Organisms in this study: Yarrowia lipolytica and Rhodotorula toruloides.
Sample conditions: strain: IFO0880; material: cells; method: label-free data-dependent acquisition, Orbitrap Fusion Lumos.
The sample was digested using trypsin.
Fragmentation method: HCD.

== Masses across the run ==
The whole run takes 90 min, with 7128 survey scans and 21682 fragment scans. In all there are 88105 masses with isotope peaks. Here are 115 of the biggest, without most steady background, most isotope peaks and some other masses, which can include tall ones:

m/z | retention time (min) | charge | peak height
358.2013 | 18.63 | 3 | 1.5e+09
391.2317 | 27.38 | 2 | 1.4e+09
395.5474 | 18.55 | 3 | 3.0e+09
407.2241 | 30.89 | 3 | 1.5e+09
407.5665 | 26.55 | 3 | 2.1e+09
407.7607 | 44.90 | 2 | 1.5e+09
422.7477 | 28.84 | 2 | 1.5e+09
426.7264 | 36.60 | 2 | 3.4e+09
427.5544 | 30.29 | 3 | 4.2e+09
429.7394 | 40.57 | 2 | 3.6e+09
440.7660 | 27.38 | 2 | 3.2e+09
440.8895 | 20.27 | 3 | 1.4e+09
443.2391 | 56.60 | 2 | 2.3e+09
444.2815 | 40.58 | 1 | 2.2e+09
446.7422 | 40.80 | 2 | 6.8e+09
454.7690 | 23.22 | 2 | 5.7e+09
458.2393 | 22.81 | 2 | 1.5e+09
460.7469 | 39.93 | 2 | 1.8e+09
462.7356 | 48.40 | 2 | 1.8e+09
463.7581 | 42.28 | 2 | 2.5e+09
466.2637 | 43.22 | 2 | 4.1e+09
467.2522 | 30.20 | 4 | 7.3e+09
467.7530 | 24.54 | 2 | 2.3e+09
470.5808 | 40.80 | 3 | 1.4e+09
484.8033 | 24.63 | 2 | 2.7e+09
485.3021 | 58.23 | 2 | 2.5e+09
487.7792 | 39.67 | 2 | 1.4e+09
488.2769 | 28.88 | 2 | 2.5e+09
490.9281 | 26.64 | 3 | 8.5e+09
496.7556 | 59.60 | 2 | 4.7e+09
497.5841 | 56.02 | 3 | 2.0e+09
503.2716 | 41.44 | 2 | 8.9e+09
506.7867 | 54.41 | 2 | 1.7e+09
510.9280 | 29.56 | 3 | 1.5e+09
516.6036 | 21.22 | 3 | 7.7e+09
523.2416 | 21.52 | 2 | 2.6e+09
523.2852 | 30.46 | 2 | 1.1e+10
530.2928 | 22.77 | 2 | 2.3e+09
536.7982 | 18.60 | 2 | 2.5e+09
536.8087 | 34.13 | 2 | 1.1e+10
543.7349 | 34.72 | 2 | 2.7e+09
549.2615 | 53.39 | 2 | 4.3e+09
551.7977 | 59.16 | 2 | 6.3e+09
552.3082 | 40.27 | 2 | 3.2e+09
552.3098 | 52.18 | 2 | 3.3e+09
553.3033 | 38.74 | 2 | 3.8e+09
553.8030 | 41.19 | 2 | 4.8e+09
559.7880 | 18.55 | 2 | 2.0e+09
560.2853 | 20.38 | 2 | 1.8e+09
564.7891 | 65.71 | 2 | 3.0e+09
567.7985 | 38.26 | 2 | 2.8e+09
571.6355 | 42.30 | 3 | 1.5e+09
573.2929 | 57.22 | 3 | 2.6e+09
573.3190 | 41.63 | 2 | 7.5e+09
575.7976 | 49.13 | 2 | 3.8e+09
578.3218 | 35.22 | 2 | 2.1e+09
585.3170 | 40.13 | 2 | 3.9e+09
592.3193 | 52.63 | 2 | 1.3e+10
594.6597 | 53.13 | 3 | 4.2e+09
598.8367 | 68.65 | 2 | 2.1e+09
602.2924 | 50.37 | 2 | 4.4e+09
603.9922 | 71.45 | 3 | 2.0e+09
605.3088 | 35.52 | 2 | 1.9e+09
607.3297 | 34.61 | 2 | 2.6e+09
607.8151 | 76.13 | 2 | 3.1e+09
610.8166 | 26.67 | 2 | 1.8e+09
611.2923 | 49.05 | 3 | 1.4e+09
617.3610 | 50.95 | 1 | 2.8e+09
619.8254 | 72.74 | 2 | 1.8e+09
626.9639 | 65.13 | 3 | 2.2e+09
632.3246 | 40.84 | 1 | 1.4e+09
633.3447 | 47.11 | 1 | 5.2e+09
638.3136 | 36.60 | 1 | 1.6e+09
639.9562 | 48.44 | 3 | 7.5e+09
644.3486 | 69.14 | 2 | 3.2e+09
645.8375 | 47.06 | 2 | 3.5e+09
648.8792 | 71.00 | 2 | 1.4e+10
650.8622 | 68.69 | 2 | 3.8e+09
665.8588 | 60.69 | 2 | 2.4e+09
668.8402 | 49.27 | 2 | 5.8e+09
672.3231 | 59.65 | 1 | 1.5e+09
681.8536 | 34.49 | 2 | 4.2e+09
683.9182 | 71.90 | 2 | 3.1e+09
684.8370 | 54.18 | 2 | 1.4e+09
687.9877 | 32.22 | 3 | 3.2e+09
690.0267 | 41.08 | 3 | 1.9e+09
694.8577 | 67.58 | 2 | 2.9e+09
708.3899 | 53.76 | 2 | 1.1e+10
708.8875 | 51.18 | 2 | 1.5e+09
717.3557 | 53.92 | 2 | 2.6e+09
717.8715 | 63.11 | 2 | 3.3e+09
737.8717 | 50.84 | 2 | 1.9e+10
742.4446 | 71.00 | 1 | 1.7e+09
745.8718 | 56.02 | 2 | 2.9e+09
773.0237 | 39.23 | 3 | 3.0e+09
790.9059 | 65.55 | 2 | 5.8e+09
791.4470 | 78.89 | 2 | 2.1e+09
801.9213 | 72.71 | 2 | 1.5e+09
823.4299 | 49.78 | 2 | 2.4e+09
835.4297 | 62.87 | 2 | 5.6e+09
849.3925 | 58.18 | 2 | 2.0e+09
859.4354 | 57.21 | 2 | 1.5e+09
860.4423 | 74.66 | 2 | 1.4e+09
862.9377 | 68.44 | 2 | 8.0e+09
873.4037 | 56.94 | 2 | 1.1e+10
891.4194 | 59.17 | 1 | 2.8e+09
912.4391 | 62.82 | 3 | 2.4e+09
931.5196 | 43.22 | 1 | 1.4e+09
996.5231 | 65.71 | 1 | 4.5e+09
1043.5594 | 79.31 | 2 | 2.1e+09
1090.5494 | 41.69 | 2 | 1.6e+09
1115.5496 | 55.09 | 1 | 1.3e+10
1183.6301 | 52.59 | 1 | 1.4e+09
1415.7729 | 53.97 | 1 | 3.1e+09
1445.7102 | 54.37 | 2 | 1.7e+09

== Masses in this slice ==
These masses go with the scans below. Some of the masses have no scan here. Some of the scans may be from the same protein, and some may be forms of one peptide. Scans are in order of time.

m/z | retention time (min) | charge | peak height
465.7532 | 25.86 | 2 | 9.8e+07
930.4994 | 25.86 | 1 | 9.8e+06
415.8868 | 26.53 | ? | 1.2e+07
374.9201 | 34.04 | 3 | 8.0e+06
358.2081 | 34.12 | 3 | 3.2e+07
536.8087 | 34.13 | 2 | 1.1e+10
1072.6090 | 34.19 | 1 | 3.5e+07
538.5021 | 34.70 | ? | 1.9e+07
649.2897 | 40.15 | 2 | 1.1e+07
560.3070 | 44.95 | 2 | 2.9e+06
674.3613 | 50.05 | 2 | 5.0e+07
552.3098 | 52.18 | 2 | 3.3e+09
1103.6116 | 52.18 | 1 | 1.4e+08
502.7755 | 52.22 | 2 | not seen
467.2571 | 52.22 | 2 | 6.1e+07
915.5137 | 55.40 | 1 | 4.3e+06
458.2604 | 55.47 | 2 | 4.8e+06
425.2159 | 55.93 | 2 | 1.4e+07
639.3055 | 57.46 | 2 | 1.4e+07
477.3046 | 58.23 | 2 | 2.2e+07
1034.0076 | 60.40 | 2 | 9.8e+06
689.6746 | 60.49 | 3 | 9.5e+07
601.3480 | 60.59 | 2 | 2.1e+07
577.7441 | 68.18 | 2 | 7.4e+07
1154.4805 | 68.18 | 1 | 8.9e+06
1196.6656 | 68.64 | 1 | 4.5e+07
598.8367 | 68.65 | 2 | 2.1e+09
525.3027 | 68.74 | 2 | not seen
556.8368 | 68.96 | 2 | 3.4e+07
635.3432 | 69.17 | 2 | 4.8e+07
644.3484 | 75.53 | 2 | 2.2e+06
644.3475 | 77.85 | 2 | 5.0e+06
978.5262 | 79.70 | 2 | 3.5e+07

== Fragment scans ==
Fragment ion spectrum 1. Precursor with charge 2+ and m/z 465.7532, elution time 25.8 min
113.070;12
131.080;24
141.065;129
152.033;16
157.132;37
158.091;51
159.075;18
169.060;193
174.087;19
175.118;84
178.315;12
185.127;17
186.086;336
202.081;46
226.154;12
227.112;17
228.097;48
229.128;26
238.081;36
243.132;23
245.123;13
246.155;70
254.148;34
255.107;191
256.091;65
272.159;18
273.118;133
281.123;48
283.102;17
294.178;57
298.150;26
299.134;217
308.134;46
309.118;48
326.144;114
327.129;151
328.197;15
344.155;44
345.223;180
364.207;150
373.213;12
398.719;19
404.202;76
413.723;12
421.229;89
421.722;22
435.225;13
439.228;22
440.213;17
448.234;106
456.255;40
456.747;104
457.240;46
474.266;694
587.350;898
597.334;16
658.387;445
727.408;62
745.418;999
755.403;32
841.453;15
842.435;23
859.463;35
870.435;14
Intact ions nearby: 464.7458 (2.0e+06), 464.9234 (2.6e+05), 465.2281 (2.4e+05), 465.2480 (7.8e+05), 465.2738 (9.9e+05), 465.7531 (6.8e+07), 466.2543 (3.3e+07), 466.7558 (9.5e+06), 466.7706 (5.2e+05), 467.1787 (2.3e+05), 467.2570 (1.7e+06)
Interpreted peaks: {"131.080": "int. SA-CO", "141.065": "int. SA-H2O", "157.132": "int. AI-CO", "158.091": "a2+", "159.075": "int. SA", "169.060": "b2-NH3+", "174.087": "int. NS-CO", "175.118": "y1+", "185.127": "int. AI", "186.086": "b2+", "202.081": "int. NS", "229.128": "y2-NH3+", "243.132": "int. IE", "245.123": "a3+", "246.155": "y2+", "254.148": "int. SAI-H2O", "255.107": "b3-H2O+", "256.091": "b3-NH3+", "272.159": "int. SAI", "273.118": "b3+", "294.178": "y5++", "326.144": "b4-H2O+", "327.129": "b4-NH3+", "328.197": "y3-NH3+", "344.155": "b4+", "345.223": "y3+", "364.207": "y7-H2O++", "373.213": "y7++", "421.229": "y8-H2O++", "421.722": "y8-NH3++", "439.228": "b5-H2O+", "440.213": "b5-NH3+", "456.255": "y4-H2O+", "456.747": "parent-H2O++", "457.240": "b5+", "474.266": "y4+", "587.350": "y5+", "658.387": "y6+", "727.408": "y7-H2O+", "745.418": "y7+", "841.453": "y8-H2O+", "842.435": "y8-NH3+", "859.463": "y8+"}
Proposed sequence: ANSAIEVAR, probability 99%
From: Elongation factor 3 (FGENESH: predicted gene_12.28, A0A0K3CMT4)

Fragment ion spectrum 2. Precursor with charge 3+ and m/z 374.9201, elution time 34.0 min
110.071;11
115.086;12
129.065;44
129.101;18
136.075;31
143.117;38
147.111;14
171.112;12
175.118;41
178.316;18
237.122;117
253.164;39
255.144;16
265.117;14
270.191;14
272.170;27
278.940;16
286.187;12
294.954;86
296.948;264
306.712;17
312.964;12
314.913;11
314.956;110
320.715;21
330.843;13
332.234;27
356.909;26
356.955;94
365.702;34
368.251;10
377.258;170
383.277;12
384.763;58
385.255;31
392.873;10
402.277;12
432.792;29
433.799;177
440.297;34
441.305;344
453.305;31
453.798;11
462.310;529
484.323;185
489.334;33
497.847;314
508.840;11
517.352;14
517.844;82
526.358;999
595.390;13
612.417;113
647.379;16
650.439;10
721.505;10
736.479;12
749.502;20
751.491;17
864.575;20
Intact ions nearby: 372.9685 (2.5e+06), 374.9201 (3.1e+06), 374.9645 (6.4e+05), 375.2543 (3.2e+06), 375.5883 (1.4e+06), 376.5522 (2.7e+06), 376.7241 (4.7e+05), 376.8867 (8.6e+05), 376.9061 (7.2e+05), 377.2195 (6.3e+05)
Interpreted peaks: {"129.065": "b2+", "129.101": "y1-H2O+", "143.117": "int. GL-CO", "147.111": "y1+", "171.112": "int. GL", "270.191": "int. LR", "286.187": "y2-NH3+", "306.712": "y5++", "332.234": "y8+++", "383.277": "int. LLR", "384.763": "y6++", "385.255": "y3-NH3+", "402.277": "y3+", "432.792": "y7-NH3++", "440.297": "int. GLLR", "441.305": "y7++", "489.334": "y8-NH3++", "497.847": "y8++", "517.844": "y9-NH3++", "526.358": "y9++", "595.390": "y5-NH3+", "612.417": "y5+", "751.491": "y6-NH3+", "864.575": "y7-NH3+"}
Proposed sequence: AGLLRPLVRK, probability 99%
From: Elongation factor 3 (FGENESH: predicted gene_12.28, A0A0K3CMT4)

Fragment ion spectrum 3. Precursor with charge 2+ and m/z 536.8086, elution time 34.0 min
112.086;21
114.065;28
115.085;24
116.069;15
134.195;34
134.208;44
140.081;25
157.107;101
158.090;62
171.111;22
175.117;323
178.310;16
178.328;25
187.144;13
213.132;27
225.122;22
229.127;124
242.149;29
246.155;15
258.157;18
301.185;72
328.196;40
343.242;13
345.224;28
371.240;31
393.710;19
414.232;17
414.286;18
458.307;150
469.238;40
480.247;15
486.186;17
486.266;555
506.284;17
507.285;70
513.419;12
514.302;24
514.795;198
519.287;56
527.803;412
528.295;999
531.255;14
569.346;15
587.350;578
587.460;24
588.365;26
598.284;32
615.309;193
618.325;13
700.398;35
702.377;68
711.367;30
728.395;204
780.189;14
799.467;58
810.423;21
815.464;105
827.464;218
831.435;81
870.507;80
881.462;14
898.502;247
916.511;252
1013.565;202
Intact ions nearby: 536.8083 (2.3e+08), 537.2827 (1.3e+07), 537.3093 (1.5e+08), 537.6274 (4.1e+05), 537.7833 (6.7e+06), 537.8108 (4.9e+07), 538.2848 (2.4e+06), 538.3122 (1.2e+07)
Interpreted peaks: {"112.086": "immonium R-NH3", "157.107": "y1-H2O+", "158.090": "y1-NH3+", "171.111": "int. VA", "175.117": "y1+", "229.127": "y2-NH3+", "246.155": "y2+", "258.157": "b2+", "328.196": "y3-NH3+", "343.242": "a3+", "345.224": "y3+", "371.240": "b3+", "414.232": "b7++", "458.307": "y4+", "469.238": "b4-NH3+", "486.266": "b4+", "527.803": "parent-H2O++", "528.295": "parent-NH3++", "569.346": "y5-H2O+", "587.350": "y5+", "598.284": "b5-NH3+", "615.309": "b5+", "700.398": "a6+", "702.377": "y6+", "711.367": "b6-NH3+", "728.395": "b6+", "799.467": "a7+", "810.423": "b7-NH3+", "815.464": "y7+", "827.464": "b7+", "870.507": "a8+", "881.462": "b8-NH3+", "898.502": "b8+", "916.511": "y8+"}
Proposed sequence: RTIDEIVAR, probability 99%
From: Elongation factor 3 (FGENESH: predicted gene_12.28, A0A0K3CMT4)

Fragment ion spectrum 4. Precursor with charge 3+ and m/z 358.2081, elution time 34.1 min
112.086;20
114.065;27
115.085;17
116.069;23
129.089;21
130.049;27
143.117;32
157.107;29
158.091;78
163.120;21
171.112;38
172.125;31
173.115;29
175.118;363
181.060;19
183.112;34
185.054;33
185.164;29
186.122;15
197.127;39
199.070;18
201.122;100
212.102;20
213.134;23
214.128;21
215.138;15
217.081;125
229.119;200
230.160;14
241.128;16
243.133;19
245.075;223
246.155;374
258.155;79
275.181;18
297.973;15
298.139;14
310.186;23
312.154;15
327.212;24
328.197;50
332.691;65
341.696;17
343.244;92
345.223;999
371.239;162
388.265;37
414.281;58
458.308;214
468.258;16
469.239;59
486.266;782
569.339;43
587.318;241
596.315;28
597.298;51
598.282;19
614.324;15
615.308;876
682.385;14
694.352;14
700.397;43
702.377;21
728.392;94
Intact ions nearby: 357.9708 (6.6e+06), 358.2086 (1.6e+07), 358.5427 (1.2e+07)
The same neutral mass as scan 3, in a different charge state and at about the same time. Shared peaks include scan 3's b4+, b5+, b6+, y1+, y2+, y3+, y4+ and y6+.
Interpreted peaks: {"112.086": "immonium R-NH3", "143.117": "int. VA-CO", "157.107": "y1-H2O+", "158.091": "y1-NH3+", "171.112": "int. VA", "173.115": "y3++", "175.118": "y1+", "186.122": "b3++", "197.127": "int. TI-H2O", "201.122": "int. ID-CO", "215.138": "int. TI", "217.081": "int. DE-CO", "229.119": "int. ID", "230.160": "a2+", "241.128": "b2-NH3+", "243.133": "int. EI", "245.075": "int. DE", "246.155": "y2+", "258.155": "b2+", "327.212": "y3-H2O+", "328.197": "y3-NH3+", "343.244": "a3+", "345.223": "y3+", "371.239": "b3+", "458.308": "y4+", "468.258": "b4-H2O+", "469.239": "b4-NH3+", "486.266": "b4+", "569.339": "y5-H2O+", "597.298": "b5-H2O+", "598.282": "b5-NH3+", "615.308": "b5+", "700.397": "a6+", "702.377": "y6+", "728.392": "b6+"}
Proposed sequence: RTIDEIVAR, probability 99%
From: Elongation factor 3 (FGENESH: predicted gene_12.28, A0A0K3CMT4)

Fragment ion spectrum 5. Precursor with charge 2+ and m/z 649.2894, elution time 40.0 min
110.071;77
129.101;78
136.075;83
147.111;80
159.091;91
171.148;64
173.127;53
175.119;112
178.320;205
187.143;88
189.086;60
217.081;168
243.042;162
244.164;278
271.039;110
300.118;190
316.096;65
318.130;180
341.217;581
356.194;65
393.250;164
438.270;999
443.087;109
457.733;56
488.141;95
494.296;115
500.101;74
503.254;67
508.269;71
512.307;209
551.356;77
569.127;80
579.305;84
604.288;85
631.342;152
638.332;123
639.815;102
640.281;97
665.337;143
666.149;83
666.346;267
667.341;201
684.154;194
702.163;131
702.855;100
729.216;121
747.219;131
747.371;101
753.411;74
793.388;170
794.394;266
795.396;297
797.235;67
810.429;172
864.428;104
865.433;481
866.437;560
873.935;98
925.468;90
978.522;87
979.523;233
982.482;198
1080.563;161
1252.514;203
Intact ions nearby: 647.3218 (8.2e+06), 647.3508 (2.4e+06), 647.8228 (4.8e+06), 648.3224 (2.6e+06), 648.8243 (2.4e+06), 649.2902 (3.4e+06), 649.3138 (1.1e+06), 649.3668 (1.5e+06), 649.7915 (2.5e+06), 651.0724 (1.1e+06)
Interpreted peaks: {"129.101": "y1-H2O+", "147.111": "y1+", "244.164": "y2+", "316.096": "b2+", "341.217": "y3+", "438.270": "y4+", "488.141": "b4+", "551.356": "y5+", "640.281": "parent-H2O++", "729.216": "b7-H2O+", "747.219": "b7+", "753.411": "y7+", "810.429": "y8+", "925.468": "y9+", "982.482": "y10+"}
Proposed sequence: C[+125.0477]SGDGSDLPPPK, probability 99%
From: Elongation factor 3 (FGENESH: predicted gene_12.28, A0A0K3CMT4)

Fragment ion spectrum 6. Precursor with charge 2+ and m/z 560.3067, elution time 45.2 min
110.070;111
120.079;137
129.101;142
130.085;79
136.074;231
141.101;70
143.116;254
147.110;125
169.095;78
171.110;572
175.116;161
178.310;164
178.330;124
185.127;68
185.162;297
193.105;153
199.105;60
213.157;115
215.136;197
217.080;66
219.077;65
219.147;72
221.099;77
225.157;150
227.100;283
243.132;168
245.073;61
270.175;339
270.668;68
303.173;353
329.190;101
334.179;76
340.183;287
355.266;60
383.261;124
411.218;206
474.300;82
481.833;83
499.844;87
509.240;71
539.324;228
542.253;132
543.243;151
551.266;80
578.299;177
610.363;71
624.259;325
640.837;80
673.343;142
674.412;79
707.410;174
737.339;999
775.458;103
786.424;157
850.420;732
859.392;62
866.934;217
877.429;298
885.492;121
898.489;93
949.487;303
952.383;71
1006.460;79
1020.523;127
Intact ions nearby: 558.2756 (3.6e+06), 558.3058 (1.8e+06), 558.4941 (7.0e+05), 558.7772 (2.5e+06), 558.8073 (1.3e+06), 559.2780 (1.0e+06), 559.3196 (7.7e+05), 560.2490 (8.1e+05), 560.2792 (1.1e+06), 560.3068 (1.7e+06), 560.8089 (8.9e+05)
Interpreted peaks: {"129.101": "y1-H2O+", "130.085": "y1-NH3+", "143.116": "a2+", "147.110": "y1+", "171.110": "b2+", "270.175": "b3+", "355.266": "a4+", "383.261": "b4+", "624.259": "y5+", "673.343": "y6-CH4SO+", "737.339": "y6+", "786.424": "y7-CH4SO+", "850.420": "y7+", "885.492": "y8-CH4SO+", "949.487": "y8+", "1020.523": "y9+"}
Proposed sequence: VAVIIDNM[+15.9949]TK, probability 99%
From: Elongation factor 3 (FGENESH: predicted gene_12.28, A0A0K3CMT4)

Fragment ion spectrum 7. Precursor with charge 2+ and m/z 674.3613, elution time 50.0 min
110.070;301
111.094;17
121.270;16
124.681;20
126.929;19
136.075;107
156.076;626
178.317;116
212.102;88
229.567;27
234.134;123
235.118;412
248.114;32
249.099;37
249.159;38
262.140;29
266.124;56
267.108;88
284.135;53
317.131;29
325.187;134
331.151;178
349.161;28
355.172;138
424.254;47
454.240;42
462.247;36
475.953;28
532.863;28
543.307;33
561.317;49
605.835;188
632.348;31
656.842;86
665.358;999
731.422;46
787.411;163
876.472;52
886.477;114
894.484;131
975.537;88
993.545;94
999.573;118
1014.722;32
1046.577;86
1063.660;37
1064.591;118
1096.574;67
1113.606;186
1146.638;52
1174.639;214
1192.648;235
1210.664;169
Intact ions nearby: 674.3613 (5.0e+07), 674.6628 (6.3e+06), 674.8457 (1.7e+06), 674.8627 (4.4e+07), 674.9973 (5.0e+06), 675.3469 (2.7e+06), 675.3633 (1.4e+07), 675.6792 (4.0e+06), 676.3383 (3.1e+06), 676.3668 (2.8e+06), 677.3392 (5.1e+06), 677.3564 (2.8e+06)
Interpreted peaks: {"110.070": "immonium H", "136.075": "immonium Y", "156.076": "y1+", "212.102": "int. PN", "235.118": "b2+", "266.124": "y2-H2O+", "267.108": "y2-NH3+", "284.135": "y2+", "325.187": "int. PNL", "331.151": "b3-H2O+", "349.161": "b3+", "355.172": "y3+", "424.254": "int. PNLV", "454.240": "y4+", "462.247": "b4+", "543.307": "b5-H2O+", "561.317": "b5+", "605.835": "y11++", "665.358": "parent-H2O++", "731.422": "b7+", "787.411": "y7+", "876.472": "b8-H2O+", "886.477": "y8+", "894.484": "b8+", "975.537": "b9-H2O+", "993.545": "b9+", "999.573": "y9+", "1046.577": "b10-H2O+", "1064.591": "b10+", "1096.574": "y10-NH3+", "1113.606": "y10+", "1174.639": "b11-H2O+", "1192.648": "b11+", "1210.664": "y11+"}
Proposed sequence: HPNLVIGYVAQH, probability 99%
From: Elongation factor 3 (FGENESH: predicted gene_12.28, A0A0K3CMT4)

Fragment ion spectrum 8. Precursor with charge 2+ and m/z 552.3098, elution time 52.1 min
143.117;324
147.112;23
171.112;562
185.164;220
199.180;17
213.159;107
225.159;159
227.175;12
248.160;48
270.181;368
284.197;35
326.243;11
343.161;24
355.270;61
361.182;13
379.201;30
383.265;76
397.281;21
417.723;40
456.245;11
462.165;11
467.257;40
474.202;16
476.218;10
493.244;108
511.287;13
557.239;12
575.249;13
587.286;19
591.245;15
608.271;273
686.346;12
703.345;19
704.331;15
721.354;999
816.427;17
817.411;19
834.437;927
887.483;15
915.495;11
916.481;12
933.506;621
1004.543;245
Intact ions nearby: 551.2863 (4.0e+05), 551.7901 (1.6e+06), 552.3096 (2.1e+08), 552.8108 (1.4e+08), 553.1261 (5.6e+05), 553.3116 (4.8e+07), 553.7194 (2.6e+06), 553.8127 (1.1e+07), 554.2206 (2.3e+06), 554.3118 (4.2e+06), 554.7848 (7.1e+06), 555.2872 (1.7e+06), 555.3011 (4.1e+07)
Against scan 6, the neutral mass is about 15.99 Da lighter. Shared peaks include scan 6's b2+, b3+, b4+ and y1+. Shifted by that mass: scan 6's y5+ to 608.271, y6+ to 721.354, y7+ to 834.437, y8+ to 933.506, y9+ to 1004.543.
Interpreted peaks: {"143.117": "a2+", "147.112": "y1+", "171.112": "b2+", "185.164": "int. VI-CO", "199.180": "int. II-CO", "213.159": "int. VI", "227.175": "int. II", "248.160": "y2+", "270.181": "b3+", "284.197": "int. AVI", "326.243": "int. VII", "343.161": "int. IDN", "355.270": "a4+", "361.182": "y6++", "379.201": "y3+", "383.265": "b4+", "397.281": "int. AVII", "417.723": "y7++", "456.245": "int. IIDN", "462.165": "int. DNMT", "467.257": "y8++", "474.202": "int. IDNM", "476.218": "y4-NH3+", "493.244": "y4+", "591.245": "y5-NH3+", "608.271": "y5+", "703.345": "y6-H2O+", "704.331": "y6-NH3+", "721.354": "y6+", "816.427": "y7-H2O+", "817.411": "y7-NH3+", "834.437": "y7+", "915.495": "y8-H2O+", "916.481": "y8-NH3+", "933.506": "y8+", "1004.543": "y9+"}
Proposed sequence: VAVIIDNMTK, probability 99%
From: Elongation factor 3 (FGENESH: predicted gene_12.28, A0A0K3CMT4)

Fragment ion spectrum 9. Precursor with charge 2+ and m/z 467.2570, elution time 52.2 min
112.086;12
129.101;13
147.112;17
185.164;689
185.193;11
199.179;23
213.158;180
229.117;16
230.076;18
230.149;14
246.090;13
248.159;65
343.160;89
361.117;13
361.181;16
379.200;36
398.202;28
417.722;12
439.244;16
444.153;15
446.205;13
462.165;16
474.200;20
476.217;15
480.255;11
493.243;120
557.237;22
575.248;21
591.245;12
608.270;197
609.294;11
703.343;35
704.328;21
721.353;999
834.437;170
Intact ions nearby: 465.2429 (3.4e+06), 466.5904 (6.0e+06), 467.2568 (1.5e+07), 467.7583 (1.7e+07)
Relative to scan 8, the neutral mass is about 170.11 Da lighter. Recurring here: that scan's y2+, y3+, y4+, y5+, y6+, y6++, y7+ and y7++. Moved by the same mass: scan 8's b4+ to 213.158 (b2+ here).
Interpreted peaks: {"129.101": "y1-H2O+", "147.112": "y1+", "185.164": "a2+", "213.158": "b2+", "229.117": "int. ID", "230.076": "int. DN", "230.149": "y2-H2O+", "246.090": "int. NM", "248.159": "y2+", "343.160": "int. IDN", "361.117": "int. DNM", "361.181": "y6++", "379.200": "y3+", "417.722": "y7++", "462.165": "int. DNMT", "474.200": "int. IDNM", "476.217": "y4-NH3+", "493.243": "y4+", "591.245": "y5-NH3+", "608.270": "y5+", "703.343": "y6-H2O+", "704.328": "y6-NH3+", "721.353": "y6+", "834.437": "y7+"}
Proposed sequence: VIIDNMTK, probability 99%
From: Elongation factor 3 (FGENESH: predicted gene_12.28, A0A0K3CMT4)

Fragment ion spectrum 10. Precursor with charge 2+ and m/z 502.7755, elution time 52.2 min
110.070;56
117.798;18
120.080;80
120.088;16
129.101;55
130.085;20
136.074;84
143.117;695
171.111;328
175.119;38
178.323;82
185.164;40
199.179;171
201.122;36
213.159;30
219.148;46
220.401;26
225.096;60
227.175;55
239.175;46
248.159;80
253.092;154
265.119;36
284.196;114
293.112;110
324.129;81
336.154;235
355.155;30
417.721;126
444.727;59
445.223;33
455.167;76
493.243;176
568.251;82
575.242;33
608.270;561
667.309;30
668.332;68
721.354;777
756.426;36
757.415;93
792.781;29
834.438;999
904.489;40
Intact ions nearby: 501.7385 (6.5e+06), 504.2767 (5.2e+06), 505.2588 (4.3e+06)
Relative to scan 9, the neutral mass is about 71.04 Da heavier. Recurring here: scan 9's y2+, y4+, y5+, y6+, y7+ and y7++. Shifted by that mass: scan 9's b2+ to 284.196 (b3+ here).
Interpreted peaks: {"129.101": "y1-H2O+", "130.085": "y1-NH3+", "143.117": "a2+", "171.111": "b2+", "185.164": "int. VI-CO", "199.179": "int. II-CO", "213.159": "int. VI", "227.175": "int. II", "248.159": "y2+", "284.196": "b3+", "417.721": "y7++", "493.243": "y4+", "608.270": "y5+", "721.354": "y6+", "834.438": "y7+"}
Proposed sequence: AVIIDNMTK, probability 99%
From: Elongation factor 3 (FGENESH: predicted gene_12.28, A0A0K3CMT4)

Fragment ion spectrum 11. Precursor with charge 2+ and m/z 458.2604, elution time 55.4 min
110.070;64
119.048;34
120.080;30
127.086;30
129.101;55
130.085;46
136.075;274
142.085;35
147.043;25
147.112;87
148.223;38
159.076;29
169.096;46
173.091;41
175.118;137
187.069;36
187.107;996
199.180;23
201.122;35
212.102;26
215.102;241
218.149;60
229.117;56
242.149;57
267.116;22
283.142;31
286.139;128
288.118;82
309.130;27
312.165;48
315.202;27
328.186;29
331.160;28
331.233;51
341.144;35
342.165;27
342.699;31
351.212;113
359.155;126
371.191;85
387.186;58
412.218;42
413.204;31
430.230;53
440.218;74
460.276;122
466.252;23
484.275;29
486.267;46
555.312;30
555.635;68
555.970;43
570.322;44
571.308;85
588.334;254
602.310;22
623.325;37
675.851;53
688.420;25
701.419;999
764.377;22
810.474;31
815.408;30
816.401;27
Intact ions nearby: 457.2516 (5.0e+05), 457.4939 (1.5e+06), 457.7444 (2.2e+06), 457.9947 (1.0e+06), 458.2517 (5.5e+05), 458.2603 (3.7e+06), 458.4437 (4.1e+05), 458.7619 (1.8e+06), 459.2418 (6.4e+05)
Interpreted peaks: {"129.101": "y1-H2O+", "130.085": "y1-NH3+", "147.112": "y1+", "187.107": "a2+", "201.122": "y2-NH3+", "215.102": "b2+", "218.149": "y2+", "242.149": "int. LQ", "328.186": "b3+", "331.233": "y3+", "342.699": "y6-NH3++", "351.212": "y6++", "371.191": "int. LQQ[+0.9840]", "460.276": "y4+", "484.275": "int. LQQ[+0.9840]L", "571.308": "y5-NH3+", "588.334": "y5+", "701.419": "y6+"}
Proposed sequence: DVLQQ[+0.9840]LAK, probability 98%
From: Elongation factor 3 (FGENESH: predicted gene_12.28, A0A0K3CMT4)

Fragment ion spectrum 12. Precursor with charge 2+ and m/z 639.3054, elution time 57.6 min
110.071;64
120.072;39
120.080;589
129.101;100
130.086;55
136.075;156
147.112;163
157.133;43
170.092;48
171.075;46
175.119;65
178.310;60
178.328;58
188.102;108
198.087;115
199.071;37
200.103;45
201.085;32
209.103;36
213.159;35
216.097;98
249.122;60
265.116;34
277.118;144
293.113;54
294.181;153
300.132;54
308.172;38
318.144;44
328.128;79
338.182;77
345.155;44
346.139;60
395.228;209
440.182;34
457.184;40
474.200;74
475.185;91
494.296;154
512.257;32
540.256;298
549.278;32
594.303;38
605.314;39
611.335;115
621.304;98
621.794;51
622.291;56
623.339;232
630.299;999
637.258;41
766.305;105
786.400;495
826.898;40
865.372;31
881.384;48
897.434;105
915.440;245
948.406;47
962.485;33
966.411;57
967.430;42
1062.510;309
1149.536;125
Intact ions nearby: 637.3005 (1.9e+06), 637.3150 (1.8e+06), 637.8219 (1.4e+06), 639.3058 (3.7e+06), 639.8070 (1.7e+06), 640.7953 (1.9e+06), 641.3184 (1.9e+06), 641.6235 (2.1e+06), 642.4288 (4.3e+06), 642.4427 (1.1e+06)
Interpreted peaks: {"120.080": "immonium F", "129.101": "y1-H2O+", "130.086": "y1-NH3+", "136.075": "immonium Y", "147.112": "y1+", "188.102": "a2+", "198.087": "b2-H2O+", "199.071": "b2-NH3+", "216.097": "b2+", "249.122": "int. TF", "265.116": "int. EY-CO", "277.118": "int. FE", "293.113": "int. EY", "294.181": "y2+", "345.155": "b3-H2O+", "346.139": "b3-NH3+", "395.228": "y3+", "440.182": "int. FEY", "474.200": "b4-H2O+", "475.185": "b4-NH3+", "494.296": "y4+", "623.339": "y5+", "630.299": "parent-H2O++", "637.258": "b5-H2O+", "766.305": "b6-H2O+", "786.400": "y6+", "865.372": "b7-H2O+", "897.434": "y7-H2O+", "915.440": "y7+", "966.411": "b8-H2O+", "1062.510": "y8+", "1149.536": "y9+"}
Proposed sequence: QSFEYEVTFK, probability 99%
From: Elongation factor 3 (FGENESH: predicted gene_12.28, A0A0K3CMT4)

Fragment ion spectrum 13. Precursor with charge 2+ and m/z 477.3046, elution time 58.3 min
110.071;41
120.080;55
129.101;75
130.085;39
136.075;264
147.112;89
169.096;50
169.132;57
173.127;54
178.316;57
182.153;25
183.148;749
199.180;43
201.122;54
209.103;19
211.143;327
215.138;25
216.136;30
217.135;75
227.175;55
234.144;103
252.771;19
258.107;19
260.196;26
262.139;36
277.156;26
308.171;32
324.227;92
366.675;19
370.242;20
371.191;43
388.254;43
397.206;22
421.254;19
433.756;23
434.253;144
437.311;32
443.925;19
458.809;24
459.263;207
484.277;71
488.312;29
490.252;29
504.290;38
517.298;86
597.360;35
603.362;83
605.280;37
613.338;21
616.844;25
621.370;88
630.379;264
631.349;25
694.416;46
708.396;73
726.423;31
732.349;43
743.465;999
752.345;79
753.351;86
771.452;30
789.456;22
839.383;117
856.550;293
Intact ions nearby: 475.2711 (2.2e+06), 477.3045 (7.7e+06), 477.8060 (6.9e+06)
Interpreted peaks: {"129.101": "y1-H2O+", "130.085": "y1-NH3+", "147.112": "y1+", "183.148": "a2+", "199.180": "int. IL-CO", "211.143": "b2+", "227.175": "int. IL", "258.107": "int. EQ", "260.196": "y2+", "324.227": "b3+", "370.242": "y3-H2O+", "371.191": "int. LEQ", "388.254": "y3+", "437.311": "b4+", "484.277": "int. LLEQ", "517.298": "y4+", "630.379": "y5+", "694.416": "b6+", "743.465": "y6+", "856.550": "y7+"}
Proposed sequence: PILLEQIK, probability 99%
From: Elongation factor 3 (FGENESH: predicted gene_12.28, A0A0K3CMT4)

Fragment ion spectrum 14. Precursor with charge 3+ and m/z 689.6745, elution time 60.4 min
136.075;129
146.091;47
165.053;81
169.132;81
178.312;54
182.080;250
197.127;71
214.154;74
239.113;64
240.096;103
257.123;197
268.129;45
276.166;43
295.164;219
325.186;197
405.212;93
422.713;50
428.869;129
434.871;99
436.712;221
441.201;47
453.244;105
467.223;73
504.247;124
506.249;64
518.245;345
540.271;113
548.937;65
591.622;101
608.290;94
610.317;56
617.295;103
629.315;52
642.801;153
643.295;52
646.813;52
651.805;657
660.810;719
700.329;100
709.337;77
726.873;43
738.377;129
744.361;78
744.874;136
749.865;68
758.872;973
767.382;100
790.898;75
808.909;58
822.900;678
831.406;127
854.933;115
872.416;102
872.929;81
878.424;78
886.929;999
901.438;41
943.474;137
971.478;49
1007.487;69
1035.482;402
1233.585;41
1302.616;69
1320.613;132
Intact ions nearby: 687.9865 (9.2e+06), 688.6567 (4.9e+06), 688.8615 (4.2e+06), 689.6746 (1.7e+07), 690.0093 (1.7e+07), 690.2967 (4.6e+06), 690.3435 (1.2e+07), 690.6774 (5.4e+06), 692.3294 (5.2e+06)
Interpreted peaks: {"136.075": "immonium Y", "169.132": "int. PV-CO", "182.080": "y1+", "197.127": "int. PV", "257.123": "int. QQ", "295.164": "y2+", "325.186": "int. PVQ", "405.212": "y3-H2O+", "436.712": "b7++", "441.201": "b3+", "453.244": "int. PVQQ", "518.245": "b8++", "540.271": "b4+", "608.290": "b10-H2O++", "610.317": "int. PTSPVQ", "617.295": "b10++", "651.805": "b11-H2O++", "660.810": "b11++", "700.329": "b12-H2O++", "709.337": "b12++", "744.361": "b6+", "749.865": "b13-H2O++", "758.872": "b13++", "822.900": "b14++", "872.416": "b7+", "878.424": "b15-NH3++", "886.929": "b15++", "943.474": "b16++", "971.478": "b8-CH4SO+", "1007.487": "a8+", "1035.482": "b8+", "1233.585": "b10+", "1320.613": "b11+"}
Proposed sequence: M[+15.9949]RHVGFQYPTSPVQQLY, probability 75% or MRH[+15.9949]VGFQYPTSPVQQLY, probability 20%
Same sequence; the site is what is uncertain.
From: Elongation factor 3 (FGENESH: predicted gene_12.28, A0A0K3CMT4)

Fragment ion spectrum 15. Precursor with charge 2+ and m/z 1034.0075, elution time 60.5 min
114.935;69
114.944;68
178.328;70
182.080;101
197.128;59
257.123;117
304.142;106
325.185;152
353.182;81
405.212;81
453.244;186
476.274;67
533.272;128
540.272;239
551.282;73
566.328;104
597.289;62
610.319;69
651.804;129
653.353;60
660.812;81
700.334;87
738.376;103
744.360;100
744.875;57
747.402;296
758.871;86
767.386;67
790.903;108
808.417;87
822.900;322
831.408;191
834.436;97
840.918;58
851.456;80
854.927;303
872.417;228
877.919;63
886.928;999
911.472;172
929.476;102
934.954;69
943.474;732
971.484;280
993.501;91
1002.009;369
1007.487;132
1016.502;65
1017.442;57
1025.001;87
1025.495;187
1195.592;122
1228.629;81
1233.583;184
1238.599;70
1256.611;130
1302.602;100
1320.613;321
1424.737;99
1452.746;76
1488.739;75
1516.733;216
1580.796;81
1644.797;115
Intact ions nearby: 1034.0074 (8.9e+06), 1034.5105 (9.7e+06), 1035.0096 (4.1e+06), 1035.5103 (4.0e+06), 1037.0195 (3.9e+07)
Interpreted peaks: {"182.080": "y1+", "197.128": "int. PV", "257.123": "int. QQ", "304.142": "b2+", "325.185": "int. PVQ", "405.212": "y3-H2O+", "453.244": "int. PVQQ", "476.274": "b4-CH4SO+", "533.272": "y4-H2O+", "540.272": "b4+", "551.282": "y4+", "566.328": "int. PVQQL", "597.289": "b5+", "610.319": "int. PTSPVQ", "651.804": "b11-H2O++", "660.812": "b11++", "700.334": "b12-H2O++", "744.360": "b6+", "747.402": "y6+", "758.871": "b13++", "808.417": "b7-CH4SO+", "822.900": "b14++", "834.436": "y7+", "872.417": "b7+", "877.919": "b15-H2O++", "886.928": "b15++", "934.954": "b16-NH3++", "943.474": "b16++", "971.484": "b8-CH4SO+", "1002.009": "parent-CH4SO++", "1025.001": "parent-H2O++", "1025.495": "parent-NH3++", "1195.592": "y10+", "1233.583": "b10+", "1256.611": "b11-CH4SO+", "1302.602": "b11-H2O+", "1320.613": "b11+", "1488.739": "a13+", "1516.733": "b13+", "1580.796": "b14-CH4SO+", "1644.797": "b14+"}
Proposed sequence: M[+15.9949]RHVGFQYPTSPVQQLY, probability 90% or MRH[+15.9949]VGFQYPTSPVQQLY, probability 10%
Same sequence; the site is what is uncertain.
From: Elongation factor 3 (FGENESH: predicted gene_12.28, A0A0K3CMT4)

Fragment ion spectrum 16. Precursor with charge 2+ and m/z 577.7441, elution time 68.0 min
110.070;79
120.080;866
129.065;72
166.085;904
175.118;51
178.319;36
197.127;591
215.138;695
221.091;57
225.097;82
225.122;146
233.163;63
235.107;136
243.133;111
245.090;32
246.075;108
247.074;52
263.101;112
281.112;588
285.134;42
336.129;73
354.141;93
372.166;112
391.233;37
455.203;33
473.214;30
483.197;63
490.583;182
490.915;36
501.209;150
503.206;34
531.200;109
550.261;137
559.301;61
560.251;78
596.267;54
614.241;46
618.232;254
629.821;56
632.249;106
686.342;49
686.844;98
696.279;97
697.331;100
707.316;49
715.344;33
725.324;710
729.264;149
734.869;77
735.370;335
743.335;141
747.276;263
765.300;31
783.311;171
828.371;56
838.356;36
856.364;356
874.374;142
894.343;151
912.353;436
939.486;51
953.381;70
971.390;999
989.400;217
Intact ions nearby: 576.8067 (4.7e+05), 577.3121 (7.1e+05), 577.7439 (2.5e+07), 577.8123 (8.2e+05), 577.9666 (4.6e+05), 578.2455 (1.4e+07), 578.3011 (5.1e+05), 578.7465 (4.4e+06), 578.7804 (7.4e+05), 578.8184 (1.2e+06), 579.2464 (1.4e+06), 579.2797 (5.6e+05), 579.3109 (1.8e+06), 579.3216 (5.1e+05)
Interpreted peaks: {"110.070": "immonium H", "120.080": "immonium F", "166.085": "y1+", "215.138": "a2+", "225.097": "int. SH", "225.122": "b2-H2O+", "243.133": "b2+", "247.074": "int. MD", "263.101": "y2-H2O+", "281.112": "y2+", "285.134": "int. HF", "336.129": "int. ESH-H2O", "354.141": "int. ESH", "372.166": "int. SHF", "501.209": "int. ESHF", "503.206": "int. SHFM", "531.200": "int. HFMD", "596.267": "b5+", "696.279": "y5+", "725.324": "b6-H2O+", "743.335": "b6+", "765.300": "y6-H2O+", "783.311": "y6+", "856.364": "b7-H2O+", "874.374": "b7+", "894.343": "y7-H2O+", "912.353": "y7+", "971.390": "b8-H2O+", "989.400": "b8+"}
Proposed sequence: EIESHFMDF, probability 99%
From: Elongation factor 3 (FGENESH: predicted gene_12.28, A0A0K3CMT4)

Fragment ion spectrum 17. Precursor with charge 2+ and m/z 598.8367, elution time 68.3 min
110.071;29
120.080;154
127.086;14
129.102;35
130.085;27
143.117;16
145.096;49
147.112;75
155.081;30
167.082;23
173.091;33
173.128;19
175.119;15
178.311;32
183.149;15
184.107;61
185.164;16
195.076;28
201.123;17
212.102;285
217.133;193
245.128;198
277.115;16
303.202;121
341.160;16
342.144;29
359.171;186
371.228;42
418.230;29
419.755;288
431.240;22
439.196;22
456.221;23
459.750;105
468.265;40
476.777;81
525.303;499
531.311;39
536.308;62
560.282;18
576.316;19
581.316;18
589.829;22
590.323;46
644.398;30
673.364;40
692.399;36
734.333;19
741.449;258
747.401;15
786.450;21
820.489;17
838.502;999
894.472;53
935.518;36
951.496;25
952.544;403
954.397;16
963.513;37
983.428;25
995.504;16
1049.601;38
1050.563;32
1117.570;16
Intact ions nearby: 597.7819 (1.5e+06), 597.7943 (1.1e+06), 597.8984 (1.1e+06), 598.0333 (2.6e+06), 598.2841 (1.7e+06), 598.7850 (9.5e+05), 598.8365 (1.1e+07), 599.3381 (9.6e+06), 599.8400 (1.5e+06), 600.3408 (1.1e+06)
Interpreted peaks: {"120.080": "immonium F", "129.102": "y1-H2O+", "130.085": "y1-NH3+", "147.112": "y1+", "184.107": "int. PN-CO", "212.102": "int. PN", "217.133": "a2+", "245.128": "b2+", "303.202": "y3+", "341.160": "b3-H2O+", "342.144": "b3-NH3+", "359.171": "b3+", "371.228": "y7++", "418.230": "y4+", "419.755": "y8++", "439.196": "b4-NH3+", "456.221": "b4+", "468.265": "y9-NH3++", "476.777": "y9++", "525.303": "y10++", "531.311": "y5+", "536.308": "int. PPLLD", "589.829": "parent-H2O++", "590.323": "parent-NH3++", "644.398": "y6+", "741.449": "y7+", "820.489": "y8-H2O+", "838.502": "y8+", "894.472": "b8+", "935.518": "y9-NH3+", "951.496": "b9+", "952.544": "y9+", "1049.601": "y10+", "1050.563": "b10+"}
Proposed sequence: FPNPPLLDGVK, probability 99%
From: Elongation factor 3 (FGENESH: predicted gene_12.28, A0A0K3CMT4)
Probably mixed in: ATAGDTHLGGEDFDNTLLEHFK, charge 4, m/z 597.78; its peaks: b2+ 173.091, y3+ 431.240, y4+ 560.282, y5+ 673.364, y6+ 786.450

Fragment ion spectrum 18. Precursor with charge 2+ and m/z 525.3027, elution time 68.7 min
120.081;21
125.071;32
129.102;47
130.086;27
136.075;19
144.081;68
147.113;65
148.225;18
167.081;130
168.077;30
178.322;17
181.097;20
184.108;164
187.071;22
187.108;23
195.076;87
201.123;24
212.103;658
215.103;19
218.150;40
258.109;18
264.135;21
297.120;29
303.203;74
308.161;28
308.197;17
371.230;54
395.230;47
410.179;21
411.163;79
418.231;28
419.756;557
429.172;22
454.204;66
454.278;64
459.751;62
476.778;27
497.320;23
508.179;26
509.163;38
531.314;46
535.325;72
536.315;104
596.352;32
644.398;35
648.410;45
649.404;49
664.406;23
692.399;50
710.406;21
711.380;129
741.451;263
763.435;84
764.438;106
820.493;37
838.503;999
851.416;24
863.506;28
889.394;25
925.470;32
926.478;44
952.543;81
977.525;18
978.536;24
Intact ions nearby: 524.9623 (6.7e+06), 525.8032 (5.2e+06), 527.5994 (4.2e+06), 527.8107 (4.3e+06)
Relative to scan 17, the neutral mass is about 147.07 Da lighter. Shared peaks include that scan's y5+, y6+, y7+, y7++, y8+, y8++, y9+ and y9++. Moved by the same mass: scan 17's b3+ to 212.103 (b2+ here).
Interpreted peaks: {"129.102": "y1-H2O+", "130.086": "y1-NH3+", "147.113": "y1+", "184.108": "a2+", "195.076": "b2-NH3+", "212.103": "b2+", "303.203": "y3+", "308.197": "int. PPL", "371.230": "y7++", "418.231": "y4+", "419.756": "y8++", "476.778": "y9++", "531.314": "y5+", "644.398": "y6+", "741.451": "y7+", "820.493": "y8-H2O+", "838.503": "y8+", "952.543": "y9+"}
Proposed sequence: PNPPLLDGVK, probability 99%
From: Elongation factor 3 (FGENESH: predicted gene_12.28, A0A0K3CMT4)

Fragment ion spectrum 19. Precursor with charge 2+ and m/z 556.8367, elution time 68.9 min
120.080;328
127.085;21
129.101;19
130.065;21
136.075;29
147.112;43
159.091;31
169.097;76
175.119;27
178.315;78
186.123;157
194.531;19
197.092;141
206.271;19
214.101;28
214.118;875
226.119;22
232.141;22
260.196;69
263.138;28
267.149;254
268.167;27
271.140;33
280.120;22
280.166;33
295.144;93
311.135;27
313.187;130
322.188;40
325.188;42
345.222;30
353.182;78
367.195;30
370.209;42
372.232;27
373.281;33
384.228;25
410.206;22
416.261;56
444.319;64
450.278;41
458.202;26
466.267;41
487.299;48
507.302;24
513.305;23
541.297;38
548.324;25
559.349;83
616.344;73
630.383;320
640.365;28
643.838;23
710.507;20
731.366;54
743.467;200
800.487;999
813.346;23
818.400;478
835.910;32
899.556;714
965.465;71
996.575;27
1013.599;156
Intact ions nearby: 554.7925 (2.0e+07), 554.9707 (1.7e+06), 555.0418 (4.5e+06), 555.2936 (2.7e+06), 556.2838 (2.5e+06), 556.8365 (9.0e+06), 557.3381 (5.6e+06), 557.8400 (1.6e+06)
Interpreted peaks: {"129.101": "y1-H2O+", "147.112": "y1+", "186.123": "a2+", "197.092": "b2-NH3+", "214.118": "b2+", "260.196": "y2+", "271.140": "int. NVG", "313.187": "b3+", "353.182": "b4-NH3+", "370.209": "b4+", "372.232": "y7++", "373.281": "y3+", "444.319": "y4+", "450.278": "y9++", "466.267": "b5-NH3+", "507.302": "y10++", "548.324": "parent-NH3++", "559.349": "y5+", "630.383": "y6+", "743.467": "y7+", "800.487": "y8+", "899.556": "y9+", "996.575": "y10-NH3+", "1013.599": "y10+"}
Proposed sequence: VNVGLADAILK, probability 99%
From: Elongation factor 3 (FGENESH: predicted gene_12.28, A0A0K3CMT4)

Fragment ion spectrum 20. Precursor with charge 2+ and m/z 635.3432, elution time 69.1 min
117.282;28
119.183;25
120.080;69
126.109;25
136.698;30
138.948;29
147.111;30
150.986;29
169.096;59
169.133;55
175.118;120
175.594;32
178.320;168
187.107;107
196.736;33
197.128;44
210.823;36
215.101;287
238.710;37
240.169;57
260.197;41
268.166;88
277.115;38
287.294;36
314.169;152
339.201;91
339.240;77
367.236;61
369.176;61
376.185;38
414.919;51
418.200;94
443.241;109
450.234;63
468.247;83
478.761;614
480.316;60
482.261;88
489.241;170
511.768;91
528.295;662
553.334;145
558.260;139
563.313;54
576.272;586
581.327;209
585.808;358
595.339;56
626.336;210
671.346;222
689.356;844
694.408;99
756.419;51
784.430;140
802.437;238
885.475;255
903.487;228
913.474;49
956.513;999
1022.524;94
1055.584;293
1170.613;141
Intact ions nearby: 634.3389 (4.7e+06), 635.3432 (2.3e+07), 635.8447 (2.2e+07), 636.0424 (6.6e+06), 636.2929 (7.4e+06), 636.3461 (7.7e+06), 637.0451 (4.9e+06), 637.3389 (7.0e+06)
Interpreted peaks: {"169.133": "int. T[-18.0106]I-CO", "175.118": "y1+", "187.107": "a2+", "197.128": "int. T[-18.0106]I", "215.101": "b2+", "268.166": "int. AT[-18.0106]I", "314.169": "b3+", "367.236": "int. VAT[-18.0106]I", "369.176": "int. DVAT[-18.0106]", "418.200": "y4+", "443.241": "y9++", "450.234": "b5-H2O+", "468.247": "b5+", "478.761": "y10++", "489.241": "y5+", "528.295": "y11++", "553.334": "a6+", "558.260": "y6-H2O+", "563.313": "b6-H2O+", "576.272": "y6+", "581.327": "b6+", "585.808": "y12++", "626.336": "parent-H2O++", "671.346": "y7-H2O+", "689.356": "y7+", "694.408": "b7+", "784.430": "y8-H2O+", "802.437": "y8+", "885.475": "y9+", "956.513": "y10+", "1055.584": "y11+", "1170.613": "y12+"}
Proposed sequence: VDVAT[-18.0106]ILSAGADR, probability 90%
From: Elongation factor 3 (FGENESH: predicted gene_12.28, A0A0K3CMT4)

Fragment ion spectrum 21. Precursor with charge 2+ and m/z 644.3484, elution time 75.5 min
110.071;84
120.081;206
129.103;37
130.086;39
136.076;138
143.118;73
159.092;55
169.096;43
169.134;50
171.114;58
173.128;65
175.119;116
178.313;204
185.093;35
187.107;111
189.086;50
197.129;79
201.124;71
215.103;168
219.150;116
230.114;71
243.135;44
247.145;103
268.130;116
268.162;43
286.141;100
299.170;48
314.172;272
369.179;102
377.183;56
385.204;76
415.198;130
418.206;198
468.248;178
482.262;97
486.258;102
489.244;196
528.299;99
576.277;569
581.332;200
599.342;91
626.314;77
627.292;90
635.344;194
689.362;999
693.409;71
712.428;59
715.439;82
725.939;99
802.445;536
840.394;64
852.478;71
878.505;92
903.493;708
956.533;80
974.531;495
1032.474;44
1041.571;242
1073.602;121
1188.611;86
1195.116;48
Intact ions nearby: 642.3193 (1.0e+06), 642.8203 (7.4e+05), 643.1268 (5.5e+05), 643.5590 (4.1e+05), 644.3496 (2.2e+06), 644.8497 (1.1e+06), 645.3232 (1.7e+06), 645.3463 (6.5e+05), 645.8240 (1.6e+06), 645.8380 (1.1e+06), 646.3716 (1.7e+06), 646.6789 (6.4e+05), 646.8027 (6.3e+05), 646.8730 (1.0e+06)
Compared with scan 20, the neutral mass is about 18.01 Da heavier. The peaks in common include that scan's b2+, b3+, y1+, y4+, y5+, y6+, y7+ and y8+. Moved by the same mass: that scan's b5+ to 486.258, b6+ to 599.342, b7+ to 712.428, y9+ to 903.493, y10+ to 974.531.
Interpreted peaks: {"143.118": "int. VA-CO", "171.114": "int. VA", "173.128": "int. LS-CO", "175.119": "y1+", "187.107": "a2+", "201.124": "int. LS", "215.103": "b2+", "286.141": "int. DVA", "314.172": "b3+", "418.206": "y4+", "468.248": "b5-H2O+", "486.258": "b5+", "489.244": "y5+", "528.299": "y11-H2O++", "576.277": "y6+", "581.332": "b6-H2O+", "599.342": "b6+", "635.344": "parent-H2O++", "689.362": "y7+", "712.428": "b7+", "802.445": "y8+", "852.478": "b9-H2O+", "903.493": "y9+", "974.531": "y10+", "1073.602": "y11+"}
Proposed sequence: VDVATILSAGADR, probability 99%
From: Elongation factor 3 (FGENESH: predicted gene_12.28, A0A0K3CMT4)

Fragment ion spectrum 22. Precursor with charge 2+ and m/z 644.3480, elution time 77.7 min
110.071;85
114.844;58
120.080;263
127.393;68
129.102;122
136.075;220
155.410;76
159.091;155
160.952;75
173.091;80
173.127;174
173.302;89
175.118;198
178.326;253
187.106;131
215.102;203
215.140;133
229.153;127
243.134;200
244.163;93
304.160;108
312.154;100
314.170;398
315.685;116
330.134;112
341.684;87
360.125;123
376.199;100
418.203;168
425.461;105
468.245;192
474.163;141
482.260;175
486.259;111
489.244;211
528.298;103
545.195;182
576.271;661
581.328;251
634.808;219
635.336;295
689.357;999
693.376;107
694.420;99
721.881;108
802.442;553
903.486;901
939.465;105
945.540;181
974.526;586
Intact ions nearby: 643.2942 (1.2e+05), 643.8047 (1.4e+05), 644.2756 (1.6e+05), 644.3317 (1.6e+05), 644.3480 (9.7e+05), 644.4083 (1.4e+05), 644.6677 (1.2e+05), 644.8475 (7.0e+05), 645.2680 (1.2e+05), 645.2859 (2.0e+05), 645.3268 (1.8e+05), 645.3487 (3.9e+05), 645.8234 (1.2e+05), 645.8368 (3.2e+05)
The same precursor as scan 21, but 2 min later. Shared peaks include that scan's y1+, y4+, y5+, y6+, y7+, y8+, y9+ and y10+.
Interpreted peaks: {"173.091": "int. AT", "175.118": "y1+", "187.106": "a2+", "215.102": "b2+", "215.140": "int. TI", "314.170": "b3+", "418.203": "y4+", "468.245": "b5-H2O+", "486.259": "b5+", "489.244": "y5+", "528.298": "y11-H2O++", "576.271": "y6+", "581.328": "b6-H2O+", "635.336": "parent-H2O++", "689.357": "y7+", "694.420": "b7-H2O+", "802.442": "y8+", "903.486": "y9+", "974.526": "y10+"}
Proposed sequence: VDVATILSAGADR, probability 99%
From: Elongation factor 3 (FGENESH: predicted gene_12.28, A0A0K3CMT4)

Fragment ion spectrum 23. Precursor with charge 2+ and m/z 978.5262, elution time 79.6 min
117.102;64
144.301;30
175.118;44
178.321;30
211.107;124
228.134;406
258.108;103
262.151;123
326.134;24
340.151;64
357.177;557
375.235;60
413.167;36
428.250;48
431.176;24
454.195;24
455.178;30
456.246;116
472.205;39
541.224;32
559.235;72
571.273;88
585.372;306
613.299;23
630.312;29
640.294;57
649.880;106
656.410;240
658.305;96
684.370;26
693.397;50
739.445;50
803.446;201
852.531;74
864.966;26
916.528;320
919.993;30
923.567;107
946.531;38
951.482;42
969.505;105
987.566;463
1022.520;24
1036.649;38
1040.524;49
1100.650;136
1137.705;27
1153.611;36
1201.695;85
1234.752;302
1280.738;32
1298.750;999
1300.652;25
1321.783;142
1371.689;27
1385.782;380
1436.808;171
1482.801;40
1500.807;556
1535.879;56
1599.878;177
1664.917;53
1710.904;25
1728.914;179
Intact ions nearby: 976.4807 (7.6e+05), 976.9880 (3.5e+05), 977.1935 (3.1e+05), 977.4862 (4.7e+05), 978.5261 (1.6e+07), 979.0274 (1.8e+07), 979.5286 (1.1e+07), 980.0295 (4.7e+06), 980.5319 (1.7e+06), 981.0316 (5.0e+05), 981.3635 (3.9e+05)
Interpreted peaks: {"175.118": "y1+", "211.107": "b2-NH3+", "228.134": "b2+", "258.108": "int. QE", "262.151": "y2+", "340.151": "b3-NH3+", "357.177": "b3+", "375.235": "y3+", "428.250": "a4+", "431.176": "int. EVDS", "456.246": "b4+", "472.205": "int. QEVD", "571.273": "b5+", "585.372": "y5+", "630.312": "a6+", "640.294": "b6-H2O+", "649.880": "y12++", "656.410": "y6+", "658.305": "b6+", "693.397": "y13++", "739.445": "y7-CH4SO+", "803.446": "y7+", "852.531": "y8-CH4SO+", "864.966": "y16++", "916.528": "y8+", "919.993": "y17-H2O++", "923.567": "y9-CH4SO+", "946.531": "parent-CH4SO++", "951.482": "b9-H2O+", "987.566": "y9+", "1022.520": "b10-H2O+", "1036.649": "y10-CH4SO+", "1040.524": "b10+", "1100.650": "y10+", "1137.705": "y11-CH4SO+", "1153.611": "b11+", "1201.695": "y11+", "1234.752": "y12-CH4SO+", "1280.738": "y12-H2O+", "1298.750": "y12+", "1300.652": "b12+", "1321.783": "y13-CH4SO+", "1371.689": "b13+", "1385.782": "y13+", "1436.808": "y14-CH4SO+", "1482.801": "y14-H2O+", "1500.807": "y14+", "1535.879": "y15-CH4SO+", "1599.878": "y15+", "1664.917": "y16-CH4SO+", "1710.904": "y16-H2O+", "1728.914": "y16+"}
Proposed sequence: VQEVDSPTLALM[+15.9949]APLLSR, probability 99%
From: Elongation factor 3 (FGENESH: predicted gene_12.28, A0A0K3CMT4)

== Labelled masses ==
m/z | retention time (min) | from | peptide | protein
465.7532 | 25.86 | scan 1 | ANSAIEVAR | Elongation factor 3 (A0A0K3CMT4)
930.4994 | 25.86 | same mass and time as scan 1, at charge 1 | ANSAIEVAR | Elongation factor 3 (A0A0K3CMT4)
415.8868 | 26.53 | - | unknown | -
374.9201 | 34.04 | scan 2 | AGLLRPLVRK | Elongation factor 3 (A0A0K3CMT4)
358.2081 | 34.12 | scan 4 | RTIDEIVAR | Elongation factor 3 (A0A0K3CMT4)
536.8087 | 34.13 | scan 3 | RTIDEIVAR | Elongation factor 3 (A0A0K3CMT4)
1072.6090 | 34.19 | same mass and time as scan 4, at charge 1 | RTIDEIVAR | Elongation factor 3 (A0A0K3CMT4)
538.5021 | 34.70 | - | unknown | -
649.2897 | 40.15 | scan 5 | C[+125.0477]SGDGSDLPPPK | Elongation factor 3 (A0A0K3CMT4)
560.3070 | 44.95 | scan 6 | VAVIIDNM[+15.9949]TK | Elongation factor 3 (A0A0K3CMT4)
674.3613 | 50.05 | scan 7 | HPNLVIGYVAQH | Elongation factor 3 (A0A0K3CMT4)
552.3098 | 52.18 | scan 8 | VAVIIDNMTK | Elongation factor 3 (A0A0K3CMT4)
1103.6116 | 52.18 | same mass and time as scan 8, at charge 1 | VAVIIDNMTK | Elongation factor 3 (A0A0K3CMT4)
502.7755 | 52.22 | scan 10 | AVIIDNMTK | Elongation factor 3 (A0A0K3CMT4)
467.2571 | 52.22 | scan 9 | VIIDNMTK | Elongation factor 3 (A0A0K3CMT4)
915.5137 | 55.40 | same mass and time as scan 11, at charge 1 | DVLQQ[+0.9840]LAK | Elongation factor 3 (A0A0K3CMT4)
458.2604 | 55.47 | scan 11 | DVLQQ[+0.9840]LAK | Elongation factor 3 (A0A0K3CMT4)
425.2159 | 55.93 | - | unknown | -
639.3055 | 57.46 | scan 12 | QSFEYEVTFK | Elongation factor 3 (A0A0K3CMT4)
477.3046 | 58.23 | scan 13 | PILLEQIK | Elongation factor 3 (A0A0K3CMT4)
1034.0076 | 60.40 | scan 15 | M[+15.9949]RHVGFQYPTSPVQQLY (site uncertain) | Elongation factor 3 (A0A0K3CMT4)
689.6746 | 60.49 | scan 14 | M[+15.9949]RHVGFQYPTSPVQQLY (site uncertain) | Elongation factor 3 (A0A0K3CMT4)
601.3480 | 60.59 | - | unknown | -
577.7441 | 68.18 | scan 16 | EIESHFMDF | Elongation factor 3 (A0A0K3CMT4)
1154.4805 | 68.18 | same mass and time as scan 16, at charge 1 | EIESHFMDF | Elongation factor 3 (A0A0K3CMT4)
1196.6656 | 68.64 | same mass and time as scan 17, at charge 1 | FPNPPLLDGVK | Elongation factor 3 (A0A0K3CMT4)
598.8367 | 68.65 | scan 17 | FPNPPLLDGVK | Elongation factor 3 (A0A0K3CMT4)
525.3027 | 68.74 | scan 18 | PNPPLLDGVK | Elongation factor 3 (A0A0K3CMT4)
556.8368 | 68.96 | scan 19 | VNVGLADAILK | Elongation factor 3 (A0A0K3CMT4)
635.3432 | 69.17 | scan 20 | VDVAT[-18.0106]ILSAGADR | Elongation factor 3 (A0A0K3CMT4)
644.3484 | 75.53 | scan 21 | VDVATILSAGADR | Elongation factor 3 (A0A0K3CMT4)
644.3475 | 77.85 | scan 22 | VDVATILSAGADR | Elongation factor 3 (A0A0K3CMT4)
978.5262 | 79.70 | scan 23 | VQEVDSPTLALM[+15.9949]APLLSR | Elongation factor 3 (A0A0K3CMT4)

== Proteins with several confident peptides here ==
- Scans 1, 2, 3, 4, 5, 6, 7, 8, 9, 10, 11, 12, 13, 14, 15, 16, 17, 18, 19, 20, 21, 22 and 23: 18 peptides of Elongation factor 3 (FGENESH: predicted gene_12.28, A0A0K3CMT4). These scans cover residues 34-46, 69-79, 158-165, 264-281, 294-303, 351-362, 432-448, 689-699, 708-724, 768-779, 837-845, 850-859 and 894-912 of its 1073 residues.